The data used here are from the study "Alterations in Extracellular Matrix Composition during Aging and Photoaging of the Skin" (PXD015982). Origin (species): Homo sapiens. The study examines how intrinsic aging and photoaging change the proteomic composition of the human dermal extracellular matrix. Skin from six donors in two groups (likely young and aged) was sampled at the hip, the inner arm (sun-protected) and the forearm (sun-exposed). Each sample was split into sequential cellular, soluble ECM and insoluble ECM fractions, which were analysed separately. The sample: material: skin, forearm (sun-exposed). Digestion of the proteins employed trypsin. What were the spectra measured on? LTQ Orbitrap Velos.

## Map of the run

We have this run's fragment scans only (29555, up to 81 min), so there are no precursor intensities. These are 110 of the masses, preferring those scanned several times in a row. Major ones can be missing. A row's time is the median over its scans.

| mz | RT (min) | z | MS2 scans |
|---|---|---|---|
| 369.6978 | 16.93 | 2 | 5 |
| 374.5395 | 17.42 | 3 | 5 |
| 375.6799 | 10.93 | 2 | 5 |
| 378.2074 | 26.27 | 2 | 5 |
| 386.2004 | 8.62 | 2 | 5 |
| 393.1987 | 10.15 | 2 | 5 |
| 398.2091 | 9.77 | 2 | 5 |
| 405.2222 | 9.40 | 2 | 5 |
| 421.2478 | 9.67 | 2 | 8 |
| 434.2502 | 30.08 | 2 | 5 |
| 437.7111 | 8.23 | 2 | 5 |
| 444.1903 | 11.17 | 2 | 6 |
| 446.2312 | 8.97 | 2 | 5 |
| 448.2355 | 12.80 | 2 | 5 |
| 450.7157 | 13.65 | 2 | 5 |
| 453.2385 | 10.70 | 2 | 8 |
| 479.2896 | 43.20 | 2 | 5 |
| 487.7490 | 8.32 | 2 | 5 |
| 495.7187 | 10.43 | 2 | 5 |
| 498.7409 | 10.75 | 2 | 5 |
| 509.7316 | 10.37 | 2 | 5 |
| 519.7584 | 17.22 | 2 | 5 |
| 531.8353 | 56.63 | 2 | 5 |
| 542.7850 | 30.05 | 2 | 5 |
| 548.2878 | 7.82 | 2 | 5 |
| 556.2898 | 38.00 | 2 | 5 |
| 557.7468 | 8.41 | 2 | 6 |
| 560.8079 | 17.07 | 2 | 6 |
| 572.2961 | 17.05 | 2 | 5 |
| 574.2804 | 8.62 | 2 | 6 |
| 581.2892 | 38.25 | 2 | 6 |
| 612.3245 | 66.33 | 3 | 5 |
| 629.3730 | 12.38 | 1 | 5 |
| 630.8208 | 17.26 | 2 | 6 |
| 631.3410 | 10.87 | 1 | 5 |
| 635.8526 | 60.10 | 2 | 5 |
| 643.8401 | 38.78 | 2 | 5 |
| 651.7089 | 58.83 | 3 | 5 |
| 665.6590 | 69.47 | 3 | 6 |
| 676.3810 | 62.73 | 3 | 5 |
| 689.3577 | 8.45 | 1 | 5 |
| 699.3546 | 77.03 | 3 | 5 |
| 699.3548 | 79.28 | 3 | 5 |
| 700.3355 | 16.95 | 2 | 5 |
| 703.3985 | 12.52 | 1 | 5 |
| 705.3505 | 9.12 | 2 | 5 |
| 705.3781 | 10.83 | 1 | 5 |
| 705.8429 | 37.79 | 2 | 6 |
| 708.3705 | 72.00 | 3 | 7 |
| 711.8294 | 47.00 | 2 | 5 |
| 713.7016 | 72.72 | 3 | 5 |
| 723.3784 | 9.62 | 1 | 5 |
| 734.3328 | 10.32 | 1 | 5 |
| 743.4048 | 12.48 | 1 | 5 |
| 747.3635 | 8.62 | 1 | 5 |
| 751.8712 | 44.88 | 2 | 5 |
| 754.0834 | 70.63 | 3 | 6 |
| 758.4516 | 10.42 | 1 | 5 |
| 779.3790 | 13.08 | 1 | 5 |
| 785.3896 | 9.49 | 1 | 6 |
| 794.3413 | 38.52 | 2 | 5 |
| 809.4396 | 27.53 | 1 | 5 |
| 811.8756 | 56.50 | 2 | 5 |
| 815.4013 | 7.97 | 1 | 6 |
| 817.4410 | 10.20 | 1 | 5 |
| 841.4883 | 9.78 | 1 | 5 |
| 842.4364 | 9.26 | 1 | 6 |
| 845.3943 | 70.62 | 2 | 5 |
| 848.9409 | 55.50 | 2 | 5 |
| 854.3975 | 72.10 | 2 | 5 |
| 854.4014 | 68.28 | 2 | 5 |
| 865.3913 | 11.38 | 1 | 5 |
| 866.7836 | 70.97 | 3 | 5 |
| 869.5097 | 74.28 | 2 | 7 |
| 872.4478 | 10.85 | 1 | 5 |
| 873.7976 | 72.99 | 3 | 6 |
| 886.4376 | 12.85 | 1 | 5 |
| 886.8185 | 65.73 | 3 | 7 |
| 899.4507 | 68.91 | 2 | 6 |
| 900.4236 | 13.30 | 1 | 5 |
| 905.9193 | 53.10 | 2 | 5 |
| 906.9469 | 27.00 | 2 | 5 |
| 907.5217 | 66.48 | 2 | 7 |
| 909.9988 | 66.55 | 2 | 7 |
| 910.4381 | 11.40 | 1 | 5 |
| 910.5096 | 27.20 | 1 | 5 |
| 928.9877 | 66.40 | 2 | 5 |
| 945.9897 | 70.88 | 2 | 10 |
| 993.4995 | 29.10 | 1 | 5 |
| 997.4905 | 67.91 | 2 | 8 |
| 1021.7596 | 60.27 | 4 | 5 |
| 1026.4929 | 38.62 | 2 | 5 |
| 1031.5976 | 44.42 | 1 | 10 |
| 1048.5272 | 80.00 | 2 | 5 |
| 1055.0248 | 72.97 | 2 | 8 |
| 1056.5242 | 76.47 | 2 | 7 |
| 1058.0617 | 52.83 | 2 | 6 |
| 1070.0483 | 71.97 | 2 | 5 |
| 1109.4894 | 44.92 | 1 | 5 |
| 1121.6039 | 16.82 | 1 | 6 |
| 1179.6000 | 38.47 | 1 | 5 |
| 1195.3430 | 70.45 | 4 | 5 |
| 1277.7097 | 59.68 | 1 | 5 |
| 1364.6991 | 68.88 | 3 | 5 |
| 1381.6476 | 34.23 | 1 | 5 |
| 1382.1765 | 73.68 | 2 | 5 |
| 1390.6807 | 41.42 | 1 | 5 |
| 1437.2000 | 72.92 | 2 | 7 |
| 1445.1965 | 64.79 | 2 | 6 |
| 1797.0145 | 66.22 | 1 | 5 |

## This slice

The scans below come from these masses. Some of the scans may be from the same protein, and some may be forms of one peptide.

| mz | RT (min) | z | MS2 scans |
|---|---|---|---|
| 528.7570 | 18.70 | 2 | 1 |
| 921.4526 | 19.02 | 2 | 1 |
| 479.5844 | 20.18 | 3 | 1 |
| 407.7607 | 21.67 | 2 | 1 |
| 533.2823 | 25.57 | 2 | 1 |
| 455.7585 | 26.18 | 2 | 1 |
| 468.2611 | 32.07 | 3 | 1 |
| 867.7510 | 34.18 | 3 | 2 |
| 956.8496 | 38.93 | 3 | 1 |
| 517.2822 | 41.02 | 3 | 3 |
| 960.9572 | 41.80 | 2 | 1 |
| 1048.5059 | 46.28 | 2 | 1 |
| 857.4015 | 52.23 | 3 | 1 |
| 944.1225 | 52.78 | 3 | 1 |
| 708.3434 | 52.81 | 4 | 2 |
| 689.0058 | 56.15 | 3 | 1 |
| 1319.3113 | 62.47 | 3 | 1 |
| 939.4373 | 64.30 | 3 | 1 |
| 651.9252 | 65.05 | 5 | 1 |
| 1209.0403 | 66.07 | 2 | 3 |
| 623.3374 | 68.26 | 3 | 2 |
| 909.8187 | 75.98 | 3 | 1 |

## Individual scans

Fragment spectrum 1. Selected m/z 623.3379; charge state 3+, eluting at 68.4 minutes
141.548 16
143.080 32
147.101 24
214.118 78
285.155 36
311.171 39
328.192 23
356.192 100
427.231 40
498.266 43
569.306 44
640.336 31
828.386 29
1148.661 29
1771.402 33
Fragment annotation: 427.231 (b4); 498.266 (b5); 569.306 (b6)
Best candidate: LGQQAARQRAELEELR
Confidence: 60%

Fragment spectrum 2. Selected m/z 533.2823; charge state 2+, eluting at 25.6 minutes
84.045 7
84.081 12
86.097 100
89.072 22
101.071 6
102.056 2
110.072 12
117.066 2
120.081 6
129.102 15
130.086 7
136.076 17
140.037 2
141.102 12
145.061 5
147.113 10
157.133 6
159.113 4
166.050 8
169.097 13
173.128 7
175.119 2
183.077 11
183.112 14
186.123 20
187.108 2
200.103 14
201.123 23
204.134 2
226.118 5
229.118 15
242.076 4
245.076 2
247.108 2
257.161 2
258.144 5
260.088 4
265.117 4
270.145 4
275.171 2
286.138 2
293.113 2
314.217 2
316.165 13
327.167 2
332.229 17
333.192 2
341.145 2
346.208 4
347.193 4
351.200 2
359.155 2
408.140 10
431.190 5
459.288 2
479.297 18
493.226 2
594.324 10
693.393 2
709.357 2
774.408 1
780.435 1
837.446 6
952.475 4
Fragment annotation: 147.113 (y1); 332.229 (y2); 479.297 (y3); 594.324 (y4); 693.393 (y5); 837.446 (y7); 952.475 (y8); 229.118 (b2); 286.138 (b3); 129.102 (y1-H2O); 130.086 (y1-NH3); 314.217 (y2-H2O); 201.123 (a2); 258.144 (a3); 117.066 (internal-GS-CO); 145.061 (internal-GS); 159.113 (internal-SV-CO); 169.097 (internal-SV-H2O); 187.108 (internal-SV); 242.076 (internal-DGS-H2O); 260.088 (internal-DGS); 333.192 (internal-FK[+57.0215]); 359.155 (internal-DGSV); 84.081 (imm(K-NH3)); 86.097 (imm(L/I)); 120.081 (imm(F))
Best candidate: LDGSVDFK[+57.0215]K
Confidence: 75%

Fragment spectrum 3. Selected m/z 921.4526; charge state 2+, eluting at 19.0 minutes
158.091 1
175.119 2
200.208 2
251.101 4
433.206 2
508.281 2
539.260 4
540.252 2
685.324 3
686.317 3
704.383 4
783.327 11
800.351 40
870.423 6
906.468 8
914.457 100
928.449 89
Fragment annotation: none made
Best candidate: no confident match

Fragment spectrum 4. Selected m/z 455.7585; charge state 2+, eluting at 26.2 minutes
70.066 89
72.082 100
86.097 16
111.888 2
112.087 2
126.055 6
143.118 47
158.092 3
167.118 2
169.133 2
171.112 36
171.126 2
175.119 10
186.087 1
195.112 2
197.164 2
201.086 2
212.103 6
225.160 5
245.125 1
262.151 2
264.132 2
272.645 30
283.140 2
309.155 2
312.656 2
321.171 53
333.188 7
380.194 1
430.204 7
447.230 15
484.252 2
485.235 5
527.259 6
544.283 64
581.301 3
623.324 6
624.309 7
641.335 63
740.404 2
Fragment annotation: 175.119 (y1); 262.151 (y2); 333.188 (y3); 447.230 (y4); 544.283 (y5); 272.645 (y5++); 641.335 (y6); 321.171 (y6++); 740.404 (y7); 171.112 (b2); 158.092 (y1-NH3); 245.125 (y2-NH3); 430.204 (y4-NH3); 527.259 (y5-NH3); 264.132 (y5-NH3++); 623.324 (y6-H2O); 624.309 (y6-NH3); 312.656 (y6-NH3++); 143.118 (a2); 167.118 (internal-PP-CO); 186.087 (internal-NA); 195.112 (internal-PP); 212.103 (internal-PN); 283.140 (internal-PNA); 309.155 (internal-PPN); 380.194 (internal-PPNA); 70.066 (imm(P)); 72.082 (imm(V)); 86.097 (imm(L/I)); 112.087 (imm(R-NH3))
Best candidate: GLVPPNASR
Confidence: 99%

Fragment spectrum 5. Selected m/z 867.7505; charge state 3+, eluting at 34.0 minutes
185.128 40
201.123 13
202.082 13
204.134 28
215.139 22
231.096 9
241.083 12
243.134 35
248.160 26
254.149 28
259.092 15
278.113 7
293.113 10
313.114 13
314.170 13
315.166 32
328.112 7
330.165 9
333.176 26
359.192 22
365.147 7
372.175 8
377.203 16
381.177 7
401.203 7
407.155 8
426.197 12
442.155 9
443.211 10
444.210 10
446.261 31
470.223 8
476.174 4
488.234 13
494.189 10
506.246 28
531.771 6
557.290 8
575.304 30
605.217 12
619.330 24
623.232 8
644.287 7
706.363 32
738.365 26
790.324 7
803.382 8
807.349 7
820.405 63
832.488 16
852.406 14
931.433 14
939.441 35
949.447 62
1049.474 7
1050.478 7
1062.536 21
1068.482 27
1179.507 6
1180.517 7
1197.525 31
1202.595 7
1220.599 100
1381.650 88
Fragment annotation: 204.134 (y2); 931.433 (y9); 1068.482 (y10); 1197.525 (y11); 1050.478 (y21++); 243.134 (b2); 372.175 (b3); 1179.507 (y11-H2O); 1180.517 (y11-NH3); 215.139 (a2)
Best candidate: LEEKSEDSIAGSGVEHSTPDTEPGK selected as M+2
Confidence: 70%

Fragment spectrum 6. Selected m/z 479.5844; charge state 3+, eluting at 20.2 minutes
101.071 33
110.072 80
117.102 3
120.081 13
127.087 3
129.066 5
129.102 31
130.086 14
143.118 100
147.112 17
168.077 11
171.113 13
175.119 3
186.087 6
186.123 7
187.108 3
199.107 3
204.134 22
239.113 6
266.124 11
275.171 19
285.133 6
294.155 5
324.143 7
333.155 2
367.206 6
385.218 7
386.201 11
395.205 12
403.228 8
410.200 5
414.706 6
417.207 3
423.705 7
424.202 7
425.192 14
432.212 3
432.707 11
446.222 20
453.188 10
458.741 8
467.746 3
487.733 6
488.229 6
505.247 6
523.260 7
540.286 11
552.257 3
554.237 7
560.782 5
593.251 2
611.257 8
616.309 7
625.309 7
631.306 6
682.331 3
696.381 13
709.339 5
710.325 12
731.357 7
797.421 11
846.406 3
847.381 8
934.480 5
Fragment annotation: 147.112 (y1); 204.134 (y2); 275.171 (y3); 403.228 (y4); 540.286 (y5); 696.381 (y7); 797.421 (y8); 934.480 (y9); 467.746 (y9++); 171.113 (b2); 129.102 (y1-H2O); 130.086 (y1-NH3); 186.123 (y2-H2O); 187.108 (y2-NH3); 385.218 (y4-H2O); 386.201 (y4-NH3); 523.260 (y5-NH3); 458.741 (y9-H2O++); 560.782 (y11-H2O++); 625.309 (y12-NH3++); 143.118 (a2); 129.066 (internal-AG); 186.087 (internal-QG); 239.113 (internal-HT); 266.124 (internal-HQ); 285.133 (internal-FH); 294.155 (internal-GVH); 333.155 (internal-QGF); 395.205 (internal-HTGV); 101.071 (imm(Q)); 110.072 (imm(H)); 120.081 (imm(F))
Best candidate: AVQGFHTGVHQAGK
Confidence: 99%

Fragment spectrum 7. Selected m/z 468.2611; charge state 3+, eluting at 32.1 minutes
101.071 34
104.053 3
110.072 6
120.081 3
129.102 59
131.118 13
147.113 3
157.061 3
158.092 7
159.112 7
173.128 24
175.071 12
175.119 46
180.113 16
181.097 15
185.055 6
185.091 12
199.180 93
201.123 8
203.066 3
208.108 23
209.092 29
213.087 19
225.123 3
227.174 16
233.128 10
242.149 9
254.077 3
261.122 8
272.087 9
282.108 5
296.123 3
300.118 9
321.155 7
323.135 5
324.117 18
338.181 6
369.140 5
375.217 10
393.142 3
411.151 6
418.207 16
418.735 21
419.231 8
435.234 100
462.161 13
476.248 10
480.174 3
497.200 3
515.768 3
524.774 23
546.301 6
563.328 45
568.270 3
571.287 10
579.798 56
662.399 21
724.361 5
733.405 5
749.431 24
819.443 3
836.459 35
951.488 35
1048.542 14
Fragment annotation: 175.119 (y1); 338.181 (y2); 435.234 (y3); 563.328 (y4); 662.399 (y5); 749.431 (y6); 375.217 (y6++); 836.459 (y7); 418.735 (y7++); 951.488 (y8); 476.248 (y8++); 1048.542 (y9); 524.774 (y9++); 227.174 (b2); 158.092 (y1-NH3); 321.155 (y2-NH3); 418.207 (y3-NH3); 546.301 (y4-NH3); 515.768 (y9-H2O++); 579.798 (y10-H2O++); 199.180 (a2); 157.061 (internal-SS-H2O); 175.071 (internal-SS); 185.055 (internal-DS-H2O); 185.091 (internal-PD-CO); 203.066 (internal-DS); 213.087 (internal-PD); 233.128 (internal-PY-CO); 242.149 (internal-IQ); 261.122 (internal-PY); 282.108 (internal-PDS-H2O); 300.118 (internal-PDS); 101.071 (imm(Q))
Best candidate: LIQPDSSVKPYR
Confidence: 99%

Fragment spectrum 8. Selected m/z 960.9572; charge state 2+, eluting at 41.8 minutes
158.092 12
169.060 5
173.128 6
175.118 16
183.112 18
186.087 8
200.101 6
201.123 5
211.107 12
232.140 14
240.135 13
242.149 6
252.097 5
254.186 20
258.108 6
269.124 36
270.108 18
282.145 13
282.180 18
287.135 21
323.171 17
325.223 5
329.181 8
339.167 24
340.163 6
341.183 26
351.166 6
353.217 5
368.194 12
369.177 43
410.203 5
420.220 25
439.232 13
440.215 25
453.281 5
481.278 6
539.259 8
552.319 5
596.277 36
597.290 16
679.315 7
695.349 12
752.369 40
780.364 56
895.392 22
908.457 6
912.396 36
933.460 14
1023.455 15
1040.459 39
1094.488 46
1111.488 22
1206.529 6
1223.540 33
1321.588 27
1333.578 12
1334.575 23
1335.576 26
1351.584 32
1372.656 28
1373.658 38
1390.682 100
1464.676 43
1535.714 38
Fragment annotation: 175.118 (y1); 420.220 (y4); 679.315 (y6); 780.364 (y7); 895.392 (y8); 1023.455 (y9); 1094.488 (y10); 1223.540 (y11); 1351.584 (y12); 1464.676 (y13); 1535.714 (y14); 186.087 (b2); 287.135 (b3); 1333.578 (y12-H2O); 1334.575 (y12-NH3); 169.060 (b2-NH3); 269.124 (b3-H2O); 270.108 (b3-NH3); 368.194 (b4-H2O); 369.177 (b4-NH3); 439.232 (b5-H2O); 440.215 (b5-NH3); 552.319 (b6-H2O); 158.092 (a2); 173.128 (internal-TV-CO); 183.112 (internal-TV-H2O); 200.101 (internal-AQ); 201.123 (internal-TV); 242.149 (internal-LQ); 258.108 (internal-QE); 329.181 (internal-GTVA); 1335.576 (y12-NH3 M+1)
Best candidate: QGTVALQEAQDTMQGTSR
Confidence: 99%

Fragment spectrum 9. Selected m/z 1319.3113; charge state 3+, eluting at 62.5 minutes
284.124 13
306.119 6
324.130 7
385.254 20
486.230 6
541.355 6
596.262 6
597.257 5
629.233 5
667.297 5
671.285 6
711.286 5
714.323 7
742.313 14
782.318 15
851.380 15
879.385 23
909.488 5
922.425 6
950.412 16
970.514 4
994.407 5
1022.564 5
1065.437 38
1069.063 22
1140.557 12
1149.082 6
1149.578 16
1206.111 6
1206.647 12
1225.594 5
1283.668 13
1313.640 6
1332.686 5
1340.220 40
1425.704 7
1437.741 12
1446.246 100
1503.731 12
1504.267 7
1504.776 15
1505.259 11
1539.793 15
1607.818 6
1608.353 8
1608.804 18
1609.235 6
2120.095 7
Fragment annotation: 385.254 (y3); 541.355 (y4); 1069.063 (y18++); 1149.082 (y19++); 1283.668 (y22++); 1340.220 (y23++); 1446.246 (y25++); 1503.731 (y26++); 1607.818 (y28++); 284.124 (b3); 629.233 (b7); 742.313 (b8); 879.385 (b9); 950.412 (b10); 1065.437 (b11); 909.488 (y7-NH3); 1022.564 (y8-NH3); 2120.095 (y18-NH3); 1140.557 (y19-NH3++); 1437.741 (y25-NH3++); 714.323 (a8); 851.380 (a9); 922.425 (a10); 1313.640 (precursor-NH3+++); 324.130 (internal-HAD); 1149.578 (y19++ M+1)
Best candidate: APDAGGC[+57.0215]LHADPDLGVLC[+57.0215]PTGC[+57.0215]QLQEALLQQERPIR
Confidence: 90%

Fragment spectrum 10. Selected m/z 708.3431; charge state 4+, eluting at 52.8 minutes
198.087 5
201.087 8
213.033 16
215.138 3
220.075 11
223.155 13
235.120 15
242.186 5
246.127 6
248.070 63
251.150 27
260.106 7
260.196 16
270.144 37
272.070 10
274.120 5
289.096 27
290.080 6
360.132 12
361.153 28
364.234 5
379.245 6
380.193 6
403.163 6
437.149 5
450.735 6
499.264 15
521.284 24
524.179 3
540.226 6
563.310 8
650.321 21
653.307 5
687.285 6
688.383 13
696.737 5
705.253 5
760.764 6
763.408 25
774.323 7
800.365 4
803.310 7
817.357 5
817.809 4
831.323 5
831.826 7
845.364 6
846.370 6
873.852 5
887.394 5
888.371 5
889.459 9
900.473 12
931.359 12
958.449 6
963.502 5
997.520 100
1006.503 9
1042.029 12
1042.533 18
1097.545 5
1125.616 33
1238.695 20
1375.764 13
Fragment annotation: 521.284 (y5); 650.321 (y6); 763.408 (y7); 900.473 (y8); 450.735 (y8++); 997.520 (y9); 499.264 (y9++); 1125.616 (y10); 563.310 (y10++); 1238.695 (y11); 1375.764 (y12); 688.383 (y12++); 889.459 (y15++); 1006.503 (y17++); 1042.029 (y18++); 248.070 (b2); 361.153 (b3); 1097.545 (y19-NH3++); 888.371 (b8-H2O); 220.075 (a2); 223.155 (internal-LH-CO); 235.120 (internal-PH); 242.186 (internal-LK); 246.127 (internal-C[+57.0215]L-CO); 251.150 (internal-LH); 260.106 (internal-VC[+57.0215]); 272.070 (internal-C[+57.0215]E-H2O); 274.120 (internal-C[+57.0215]L); 289.096 (internal-C[+57.0215]Q); 290.080 (internal-C[+57.0215]E); 360.132 (internal-C[+57.0215]QA); 364.234 (internal-LHL); 379.245 (internal-HLK); 380.193 (internal-ELH); 403.163 (internal-C[+57.0215]EL); 437.149 (internal-FC[+57.0215]E); 524.179 (internal-SFC[+57.0215]E); 540.226 (internal-C[+57.0215]ELH); 1042.533 (y18++ M+1)
Best candidate: SC[+57.0215]LVC[+57.0215]QASFC[+57.0215]ELHLKPHLEGAAFR
Confidence: 99%

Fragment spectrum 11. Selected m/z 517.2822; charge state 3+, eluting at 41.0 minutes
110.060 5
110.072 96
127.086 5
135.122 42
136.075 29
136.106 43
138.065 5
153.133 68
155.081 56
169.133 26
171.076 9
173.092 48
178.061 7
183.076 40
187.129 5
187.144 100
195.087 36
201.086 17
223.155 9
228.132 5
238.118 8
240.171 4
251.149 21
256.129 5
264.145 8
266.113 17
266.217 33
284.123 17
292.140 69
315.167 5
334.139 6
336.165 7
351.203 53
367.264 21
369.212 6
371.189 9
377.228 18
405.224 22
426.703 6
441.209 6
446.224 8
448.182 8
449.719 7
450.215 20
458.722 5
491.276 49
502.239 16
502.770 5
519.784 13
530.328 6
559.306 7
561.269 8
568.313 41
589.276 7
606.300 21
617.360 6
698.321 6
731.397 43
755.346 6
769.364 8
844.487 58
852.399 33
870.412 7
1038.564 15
Fragment annotation: 153.133 (y1); 266.217 (y2); 367.264 (y3); 530.328 (y4); 617.360 (y5); 731.397 (y6); 844.487 (y7); 491.276 (y8++); 1038.564 (y9); 519.784 (y9++); 568.313 (y10++); 201.086 (b2); 135.122 (y1-H2O); 136.106 (y1-NH3); 559.306 (y10-H2O++); 183.076 (b2-H2O); 284.123 (b3-H2O); 173.092 (a2); 127.086 (internal-PG-CO); 155.081 (internal-PG); 195.087 (internal-GH); 223.155 (internal-HL-CO); 228.132 (internal-LN); 251.149 (internal-HL); 292.140 (internal-PGH); 315.167 (internal-LNS); 369.212 (internal-TIPG); 405.224 (internal-IPGH); 606.300 (internal-PGHLNS); 110.072 (imm(H)); 136.075 (imm(Y))
Best candidate: EATIPGHLNSYTIK[+6.0201]
Confidence: 99%

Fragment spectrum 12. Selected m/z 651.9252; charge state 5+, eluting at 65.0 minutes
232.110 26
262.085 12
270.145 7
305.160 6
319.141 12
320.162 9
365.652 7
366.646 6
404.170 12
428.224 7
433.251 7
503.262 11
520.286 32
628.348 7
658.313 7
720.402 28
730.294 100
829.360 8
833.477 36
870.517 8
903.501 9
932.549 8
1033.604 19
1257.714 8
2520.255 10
Fragment annotation: 520.286 (y4); 720.402 (y6); 833.477 (y7); 932.549 (y8); 1033.604 (y9); 404.170 (b3); 730.294 (b6); 365.652 (b6++); 829.360 (b7); 305.160 (y2-NH3); 503.262 (y4-NH3); 262.085 (internal-TC[+57.0215])
Best candidate: SC[+57.0215]RPNDVTC[+57.0215]VFDPVHTISHTVISLPTFR
Confidence: 90%

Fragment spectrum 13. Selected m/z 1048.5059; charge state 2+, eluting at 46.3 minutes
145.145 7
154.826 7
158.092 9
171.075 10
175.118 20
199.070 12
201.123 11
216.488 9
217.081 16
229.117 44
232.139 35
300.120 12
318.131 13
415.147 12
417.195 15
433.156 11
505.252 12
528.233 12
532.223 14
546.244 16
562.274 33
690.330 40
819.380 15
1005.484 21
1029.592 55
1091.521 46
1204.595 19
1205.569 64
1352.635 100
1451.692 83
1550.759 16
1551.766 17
Fragment annotation: 175.118 (y1); 232.139 (y2); 505.252 (y4); 562.274 (y5); 690.330 (y6); 819.380 (y7); 1091.521 (y9); 1205.569 (y10); 1352.635 (y11); 1451.692 (y12); 1550.759 (y13); 229.117 (b2); 417.195 (b4); 546.244 (b5); 1005.484 (b9); 158.092 (y1-NH3); 528.233 (b5-H2O); 201.123 (a2); 199.070 (internal-DT-H2O); 217.081 (internal-DT); 300.120 (internal-TSE-H2O); 318.131 (internal-TSE); 433.156 (internal-DTSE); 1551.766 (y13 M+1)
Best candidate: LDTSEVVFNSK[+57.0215]EQGSWGR
Confidence: 75%

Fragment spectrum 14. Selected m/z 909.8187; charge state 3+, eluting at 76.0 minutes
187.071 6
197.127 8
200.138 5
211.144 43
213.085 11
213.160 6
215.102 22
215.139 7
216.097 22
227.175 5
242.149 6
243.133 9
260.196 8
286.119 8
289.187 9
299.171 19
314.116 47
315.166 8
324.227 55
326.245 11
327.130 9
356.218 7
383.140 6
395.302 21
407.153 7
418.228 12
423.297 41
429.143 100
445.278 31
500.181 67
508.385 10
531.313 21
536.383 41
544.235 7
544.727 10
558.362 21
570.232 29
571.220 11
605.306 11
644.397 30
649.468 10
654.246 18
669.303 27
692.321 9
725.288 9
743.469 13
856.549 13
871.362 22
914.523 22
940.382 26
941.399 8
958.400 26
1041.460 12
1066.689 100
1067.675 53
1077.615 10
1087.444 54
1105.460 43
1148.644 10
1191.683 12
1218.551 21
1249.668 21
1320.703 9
Fragment annotation: 289.187 (y3); 418.228 (y4); 531.313 (y5); 644.397 (y6); 743.469 (y7); 856.549 (y8); 1066.689 (y10); 570.232 (b5); 669.303 (b6); 871.362 (b8); 958.400 (b9); 1105.460 (b10); 1218.551 (b11); 200.138 (y2-H2O); 605.306 (b6-CH4SO); 940.382 (b9-H2O); 1041.460 (b10-CH4SO); 1087.444 (b10-H2O); 544.235 (b10-H2O++); 315.166 (internal-TNV); 324.227 (internal-PLL); 326.245 (internal-LLV); 356.218 (internal-LIE); 423.297 (internal-VPLL); 536.383 (internal-PLLVL); 649.468 (internal-PLLVLI)
Best candidate: AVM[+15.9949]DHVSDSFLETNVPLLVLIEAAK
Confidence: 90%

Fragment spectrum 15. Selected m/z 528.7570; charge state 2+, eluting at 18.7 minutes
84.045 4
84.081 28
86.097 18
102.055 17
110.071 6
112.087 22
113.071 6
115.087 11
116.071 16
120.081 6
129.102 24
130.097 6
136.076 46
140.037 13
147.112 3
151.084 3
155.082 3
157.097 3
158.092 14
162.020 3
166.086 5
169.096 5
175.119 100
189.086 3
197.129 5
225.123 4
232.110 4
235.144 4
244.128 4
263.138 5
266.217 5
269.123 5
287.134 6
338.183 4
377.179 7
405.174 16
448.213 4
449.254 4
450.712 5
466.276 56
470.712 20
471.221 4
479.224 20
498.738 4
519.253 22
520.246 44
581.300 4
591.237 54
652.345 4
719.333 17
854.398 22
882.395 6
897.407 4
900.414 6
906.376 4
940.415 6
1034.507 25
Fragment annotation: 175.119 (y1); 338.183 (y2); 466.276 (y3); 581.300 (y4); 652.345 (y5); 900.414 (y7); 450.712 (y7++); 479.224 (y8++); 157.097 (b2); 405.174 (b4); 591.237 (b6); 719.333 (b7); 882.395 (b8); 158.092 (y1-NH3); 449.254 (y3-NH3); 940.415 (y8-NH3); 470.712 (y8-NH3++); 129.102 (a2); 377.179 (a4); 854.398 (a8); 520.246 (precursor-NH3++); 155.082 (internal-GP); 244.128 (internal-DK); 84.081 (imm(K-NH3)); 112.087 (imm(R-NH3)); 136.076 (imm(Y))
Best candidate: VGPEADKYR + a sodium ion in place of a proton (+21.982 Da) (site open)
Confidence: 90%

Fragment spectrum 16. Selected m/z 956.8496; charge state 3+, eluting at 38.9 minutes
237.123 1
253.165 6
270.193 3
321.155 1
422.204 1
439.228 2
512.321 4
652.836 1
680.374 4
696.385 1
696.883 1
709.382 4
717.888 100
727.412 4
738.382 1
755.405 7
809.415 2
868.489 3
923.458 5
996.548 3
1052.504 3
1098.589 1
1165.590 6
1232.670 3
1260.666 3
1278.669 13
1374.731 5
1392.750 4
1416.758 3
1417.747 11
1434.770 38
Fragment annotation: none made
Best candidate: unassigned

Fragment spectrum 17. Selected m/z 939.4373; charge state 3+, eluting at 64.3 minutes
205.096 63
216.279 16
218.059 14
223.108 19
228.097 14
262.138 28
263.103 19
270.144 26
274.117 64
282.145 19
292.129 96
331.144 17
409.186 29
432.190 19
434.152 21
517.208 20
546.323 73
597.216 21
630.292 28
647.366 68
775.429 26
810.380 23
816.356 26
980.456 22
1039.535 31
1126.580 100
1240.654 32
Fragment annotation: 262.138 (y2); 546.323 (y4); 647.366 (y5); 775.429 (y6); 1039.535 (y8); 1126.580 (y9); 205.096 (b2); 292.129 (b3); 274.117 (b3-H2O); 597.216 (b5-H2O); 218.059 (internal-C[+57.0215]G); 263.103 (internal-DF); 331.144 (internal-C[+57.0215]GI); 432.190 (internal-TC[+57.0215]GI); 517.208 (internal-PTTC[+57.0215]G); 630.292 (internal-PTTC[+57.0215]GI)
Best candidate: FGSYC[+57.0215]PTTC[+57.0215]GIADFLSTYQTK[+57.0215]VDK
Confidence: 35%

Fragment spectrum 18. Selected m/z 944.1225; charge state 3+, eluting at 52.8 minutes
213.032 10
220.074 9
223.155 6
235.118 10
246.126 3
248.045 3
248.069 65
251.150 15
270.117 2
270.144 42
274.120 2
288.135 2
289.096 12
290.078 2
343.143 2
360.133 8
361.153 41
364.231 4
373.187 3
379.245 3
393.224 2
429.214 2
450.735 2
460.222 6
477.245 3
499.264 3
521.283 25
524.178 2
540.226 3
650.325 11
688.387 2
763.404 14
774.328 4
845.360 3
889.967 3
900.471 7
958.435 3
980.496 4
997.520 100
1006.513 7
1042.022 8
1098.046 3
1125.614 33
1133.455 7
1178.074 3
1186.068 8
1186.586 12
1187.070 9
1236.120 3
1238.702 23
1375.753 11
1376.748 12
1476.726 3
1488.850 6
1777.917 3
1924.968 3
The same neutral mass as scan 10, at another charge and at about the same time. The peaks in common include that scan's y9, y9++, y10, y11, y12, y12++, y17++ and y18++.
Fragment annotation: 393.224 (y3); 521.283 (y5); 650.325 (y6); 763.404 (y7); 900.471 (y8); 450.735 (y8++); 997.520 (y9); 499.264 (y9++); 1125.614 (y10); 1238.702 (y11); 1375.753 (y12); 688.387 (y12++); 1488.850 (y13); 1777.917 (y15); 1924.968 (y16); 1006.513 (y17++); 1042.022 (y18++); 1186.068 (y20++); 248.069 (b2); 361.153 (b3); 460.222 (b4); 980.496 (y9-NH3); 343.143 (b3-H2O); 220.074 (a2); 223.155 (internal-LH-CO); 235.118 (internal-PH); 246.126 (internal-C[+57.0215]L-CO); 251.150 (internal-LH); 274.120 (internal-C[+57.0215]L); 289.096 (internal-C[+57.0215]Q); 290.078 (internal-C[+57.0215]E); 360.133 (internal-C[+57.0215]QA); 364.231 (internal-LHL); 373.187 (internal-C[+57.0215]LV); 379.245 (internal-HLK); 477.245 (internal-PHLE); 524.178 (internal-SFC[+57.0215]E); 540.226 (internal-C[+57.0215]ELH); 1376.748 (y12 M+1)
Best candidate: SC[+57.0215]LVC[+57.0215]QASFC[+57.0215]ELHLKPHLEGAAFR
Confidence: 99%

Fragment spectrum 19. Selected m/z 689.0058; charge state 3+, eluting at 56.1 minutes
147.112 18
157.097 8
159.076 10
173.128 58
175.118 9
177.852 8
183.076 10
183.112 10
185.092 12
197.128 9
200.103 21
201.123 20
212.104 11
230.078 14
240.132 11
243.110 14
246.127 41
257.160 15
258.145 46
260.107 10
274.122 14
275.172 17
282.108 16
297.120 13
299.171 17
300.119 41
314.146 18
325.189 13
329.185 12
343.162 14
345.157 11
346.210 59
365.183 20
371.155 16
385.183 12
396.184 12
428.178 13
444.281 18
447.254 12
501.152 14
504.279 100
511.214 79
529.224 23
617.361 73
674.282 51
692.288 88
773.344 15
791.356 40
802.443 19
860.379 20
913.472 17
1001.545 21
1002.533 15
Fragment annotation: none made
Best candidate: unidentified

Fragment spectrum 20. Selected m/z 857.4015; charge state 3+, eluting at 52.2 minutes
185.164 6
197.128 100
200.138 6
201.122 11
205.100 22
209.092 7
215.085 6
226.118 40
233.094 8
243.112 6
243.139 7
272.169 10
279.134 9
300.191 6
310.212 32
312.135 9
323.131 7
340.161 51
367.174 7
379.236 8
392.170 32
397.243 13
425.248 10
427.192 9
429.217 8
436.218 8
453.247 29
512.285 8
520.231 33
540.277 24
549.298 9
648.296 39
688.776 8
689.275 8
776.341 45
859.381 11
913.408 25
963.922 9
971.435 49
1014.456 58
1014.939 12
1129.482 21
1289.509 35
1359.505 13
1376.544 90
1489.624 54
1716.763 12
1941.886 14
Fragment annotation: 392.170 (y3); 520.231 (y4); 648.296 (y5); 776.341 (y6); 913.408 (y7); 1014.456 (y8); 1129.482 (y9); 1289.509 (y10); 1376.544 (y11); 688.776 (y11++); 1489.624 (y12); 1716.763 (y14); 1941.886 (y16); 971.435 (y16++); 1014.939 (y17++); 233.094 (b2); 429.217 (b4); 1359.505 (y11-NH3); 215.085 (b2-H2O); 312.135 (b3-H2O); 205.100 (a2); 197.128 (internal-PV); 201.122 (internal-LS); 226.118 (internal-PQ); 300.191 (internal-VLS); 310.212 (internal-PVL); 340.161 (internal-PQN); 367.174 (internal-THQ); 397.243 (internal-PVLS); 427.192 (internal-SPQN); 453.247 (internal-PQNL); 689.275 (y11++ M+1)
Best candidate: MTPVLSPQNLLSC[+57.0215]DTHQQQGC[+57.0215]R
Confidence: 99%

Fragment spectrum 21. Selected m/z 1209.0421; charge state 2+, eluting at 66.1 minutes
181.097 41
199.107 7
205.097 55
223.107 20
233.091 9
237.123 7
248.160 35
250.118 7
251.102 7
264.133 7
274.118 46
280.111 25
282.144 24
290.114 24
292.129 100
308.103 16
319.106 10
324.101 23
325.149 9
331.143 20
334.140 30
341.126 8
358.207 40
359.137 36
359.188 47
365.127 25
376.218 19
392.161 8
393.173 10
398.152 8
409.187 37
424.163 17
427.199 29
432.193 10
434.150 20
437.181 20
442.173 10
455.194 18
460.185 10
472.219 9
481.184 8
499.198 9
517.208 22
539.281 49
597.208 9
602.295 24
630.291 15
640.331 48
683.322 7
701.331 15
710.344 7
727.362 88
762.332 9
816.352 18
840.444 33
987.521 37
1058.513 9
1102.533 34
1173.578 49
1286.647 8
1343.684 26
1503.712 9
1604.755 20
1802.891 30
Fragment annotation: 248.160 (y2); 376.218 (y3); 539.281 (y4); 640.331 (y5); 727.362 (y6); 840.444 (y7); 987.521 (y8); 1102.533 (y9); 1173.578 (y10); 1286.647 (y11); 1343.684 (y12); 1503.712 (y13); 1604.755 (y14); 205.097 (b2); 292.129 (b3); 455.194 (b4); 358.207 (y3-H2O); 359.188 (y3-NH3); 710.344 (y6-NH3); 274.118 (b3-H2O); 437.181 (b4-H2O); 597.208 (b5-H2O); 264.133 (a3); 427.199 (a4); 181.097 (internal-PT-H2O); 199.107 (internal-PT); 223.107 (internal-SY-CO); 233.091 (internal-SY-H2O); 251.102 (internal-SY); 319.106 (internal-TC[+57.0215]G); 324.101 (internal-YC[+57.0215]); 331.143 (internal-C[+57.0215]GI); 334.140 (internal-ADF); 341.126 (internal-C[+57.0215]PT-H2O); 359.137 (internal-C[+57.0215]PT); 432.193 (internal-TC[+57.0215]GI); 460.185 (internal-C[+57.0215]PTT); 517.208 (internal-PTTC[+57.0215]G); 630.291 (internal-PTTC[+57.0215]GI)
Best candidate: FGSYC[+57.0215]PTTC[+57.0215]GIADFLSTYQTK
Confidence: 99%

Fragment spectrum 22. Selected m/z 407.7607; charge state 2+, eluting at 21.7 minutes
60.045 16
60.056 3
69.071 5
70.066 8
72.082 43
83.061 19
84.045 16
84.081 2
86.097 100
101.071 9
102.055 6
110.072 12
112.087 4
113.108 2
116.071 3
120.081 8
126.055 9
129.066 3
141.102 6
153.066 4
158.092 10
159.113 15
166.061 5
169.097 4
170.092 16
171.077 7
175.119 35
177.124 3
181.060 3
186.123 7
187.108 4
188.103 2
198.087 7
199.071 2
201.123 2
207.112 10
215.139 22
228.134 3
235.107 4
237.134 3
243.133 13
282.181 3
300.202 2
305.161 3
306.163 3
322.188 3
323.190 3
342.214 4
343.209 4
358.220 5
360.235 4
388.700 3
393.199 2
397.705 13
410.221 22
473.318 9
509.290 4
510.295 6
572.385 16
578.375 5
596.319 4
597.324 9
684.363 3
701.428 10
Fragment annotation: 175.119 (y1); 360.235 (y3); 473.318 (y4); 572.385 (y5); 701.428 (y6); 243.133 (b2); 158.092 (y1-NH3); 343.209 (y3-NH3); 342.214 (y6-H2O++); 215.139 (a2); 186.123 (internal-KG); 72.082 (imm(V)); 84.045 (imm(E-H2O)); 84.081 (imm(K-NH3)); 86.097 (imm(L/I)); 102.055 (imm(E)); 112.087 (imm(R-NH3))
Best candidate: LEVIKGR
Confidence: 95%

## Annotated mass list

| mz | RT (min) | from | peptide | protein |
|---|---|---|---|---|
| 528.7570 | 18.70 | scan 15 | VGPEADKYR and a sodium ion in place of a proton (+21.982 Da), position not fixed by the fragments | FGG |
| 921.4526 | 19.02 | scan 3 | not assigned | - |
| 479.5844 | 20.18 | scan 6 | AVQGFHTGVHQAGK | SBSN |
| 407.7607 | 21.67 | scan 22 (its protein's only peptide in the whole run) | LEVIKGR | IQCA1 (rests on one peptide) |
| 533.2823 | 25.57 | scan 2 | LDGSVDFK[+57.0215]K (uncertain) | FGG, if the peptide is right |
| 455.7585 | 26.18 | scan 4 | GLVPPNASR | LGALS7 |
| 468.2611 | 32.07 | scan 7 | LIQPDSSVKPYR | FGB |
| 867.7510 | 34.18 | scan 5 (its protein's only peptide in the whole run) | LEEKSEDSIAGSGVEHSTPDTEPGK selected as M+2 (uncertain) | AKAP12, if the peptide is right (rests on one peptide) |
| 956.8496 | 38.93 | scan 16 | not assigned | - |
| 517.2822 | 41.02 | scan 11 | EATIPGHLNSYTIK[+6.0201] | FN1 |
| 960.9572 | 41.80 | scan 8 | QGTVALQEAQDTMQGTSR | LAMB3 |
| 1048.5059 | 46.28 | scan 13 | LDTSEVVFNSK[+57.0215]EQGSWGR (uncertain) | LGALS7, if the peptide is right |
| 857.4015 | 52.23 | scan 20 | MTPVLSPQNLLSC[+57.0215]DTHQQQGC[+57.0215]R | TINAGL1 |
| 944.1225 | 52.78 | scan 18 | SC[+57.0215]LVC[+57.0215]QASFC[+57.0215]ELHLKPHLEGAAFR | TRIM29 |
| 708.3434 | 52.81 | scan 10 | SC[+57.0215]LVC[+57.0215]QASFC[+57.0215]ELHLKPHLEGAAFR | TRIM29 |
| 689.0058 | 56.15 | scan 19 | not assigned | - |
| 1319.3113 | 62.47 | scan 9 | APDAGGC[+57.0215]LHADPDLGVLC[+57.0215]PTGC[+57.0215]QLQEALLQQERPIR | FGB |
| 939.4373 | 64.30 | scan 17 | FGSYC[+57.0215]PTTC[+57.0215]GIADFLSTYQTK[+57.0215]VDK (only a guess) | FGG, if the peptide is right |
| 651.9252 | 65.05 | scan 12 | SC[+57.0215]RPNDVTC[+57.0215]VFDPVHTISHTVISLPTFR | FBLN1 |
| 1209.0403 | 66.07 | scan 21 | FGSYC[+57.0215]PTTC[+57.0215]GIADFLSTYQTK | FGG |
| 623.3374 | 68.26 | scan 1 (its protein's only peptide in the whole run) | LGQQAARQRAELEELR (uncertain) | CEP131, if the peptide is right (rests on one peptide) |
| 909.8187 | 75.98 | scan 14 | AVM[+15.9949]DHVSDSFLETNVPLLVLIEAAK | CTNNA1 |

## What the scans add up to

- Scans 7 and 9: 2 peptides of Fibrinogen beta chain (FGB, P02675). These scans cover residues 89-124 and 256-267 of its 491 residues.
- Scans 15 and 21: 2 peptides of Fibrinogen gamma chain (FGG, P02679). These scans cover residues 41-61 and 293-301 of its 453 residues. Scans 2 and 17 may belong here too.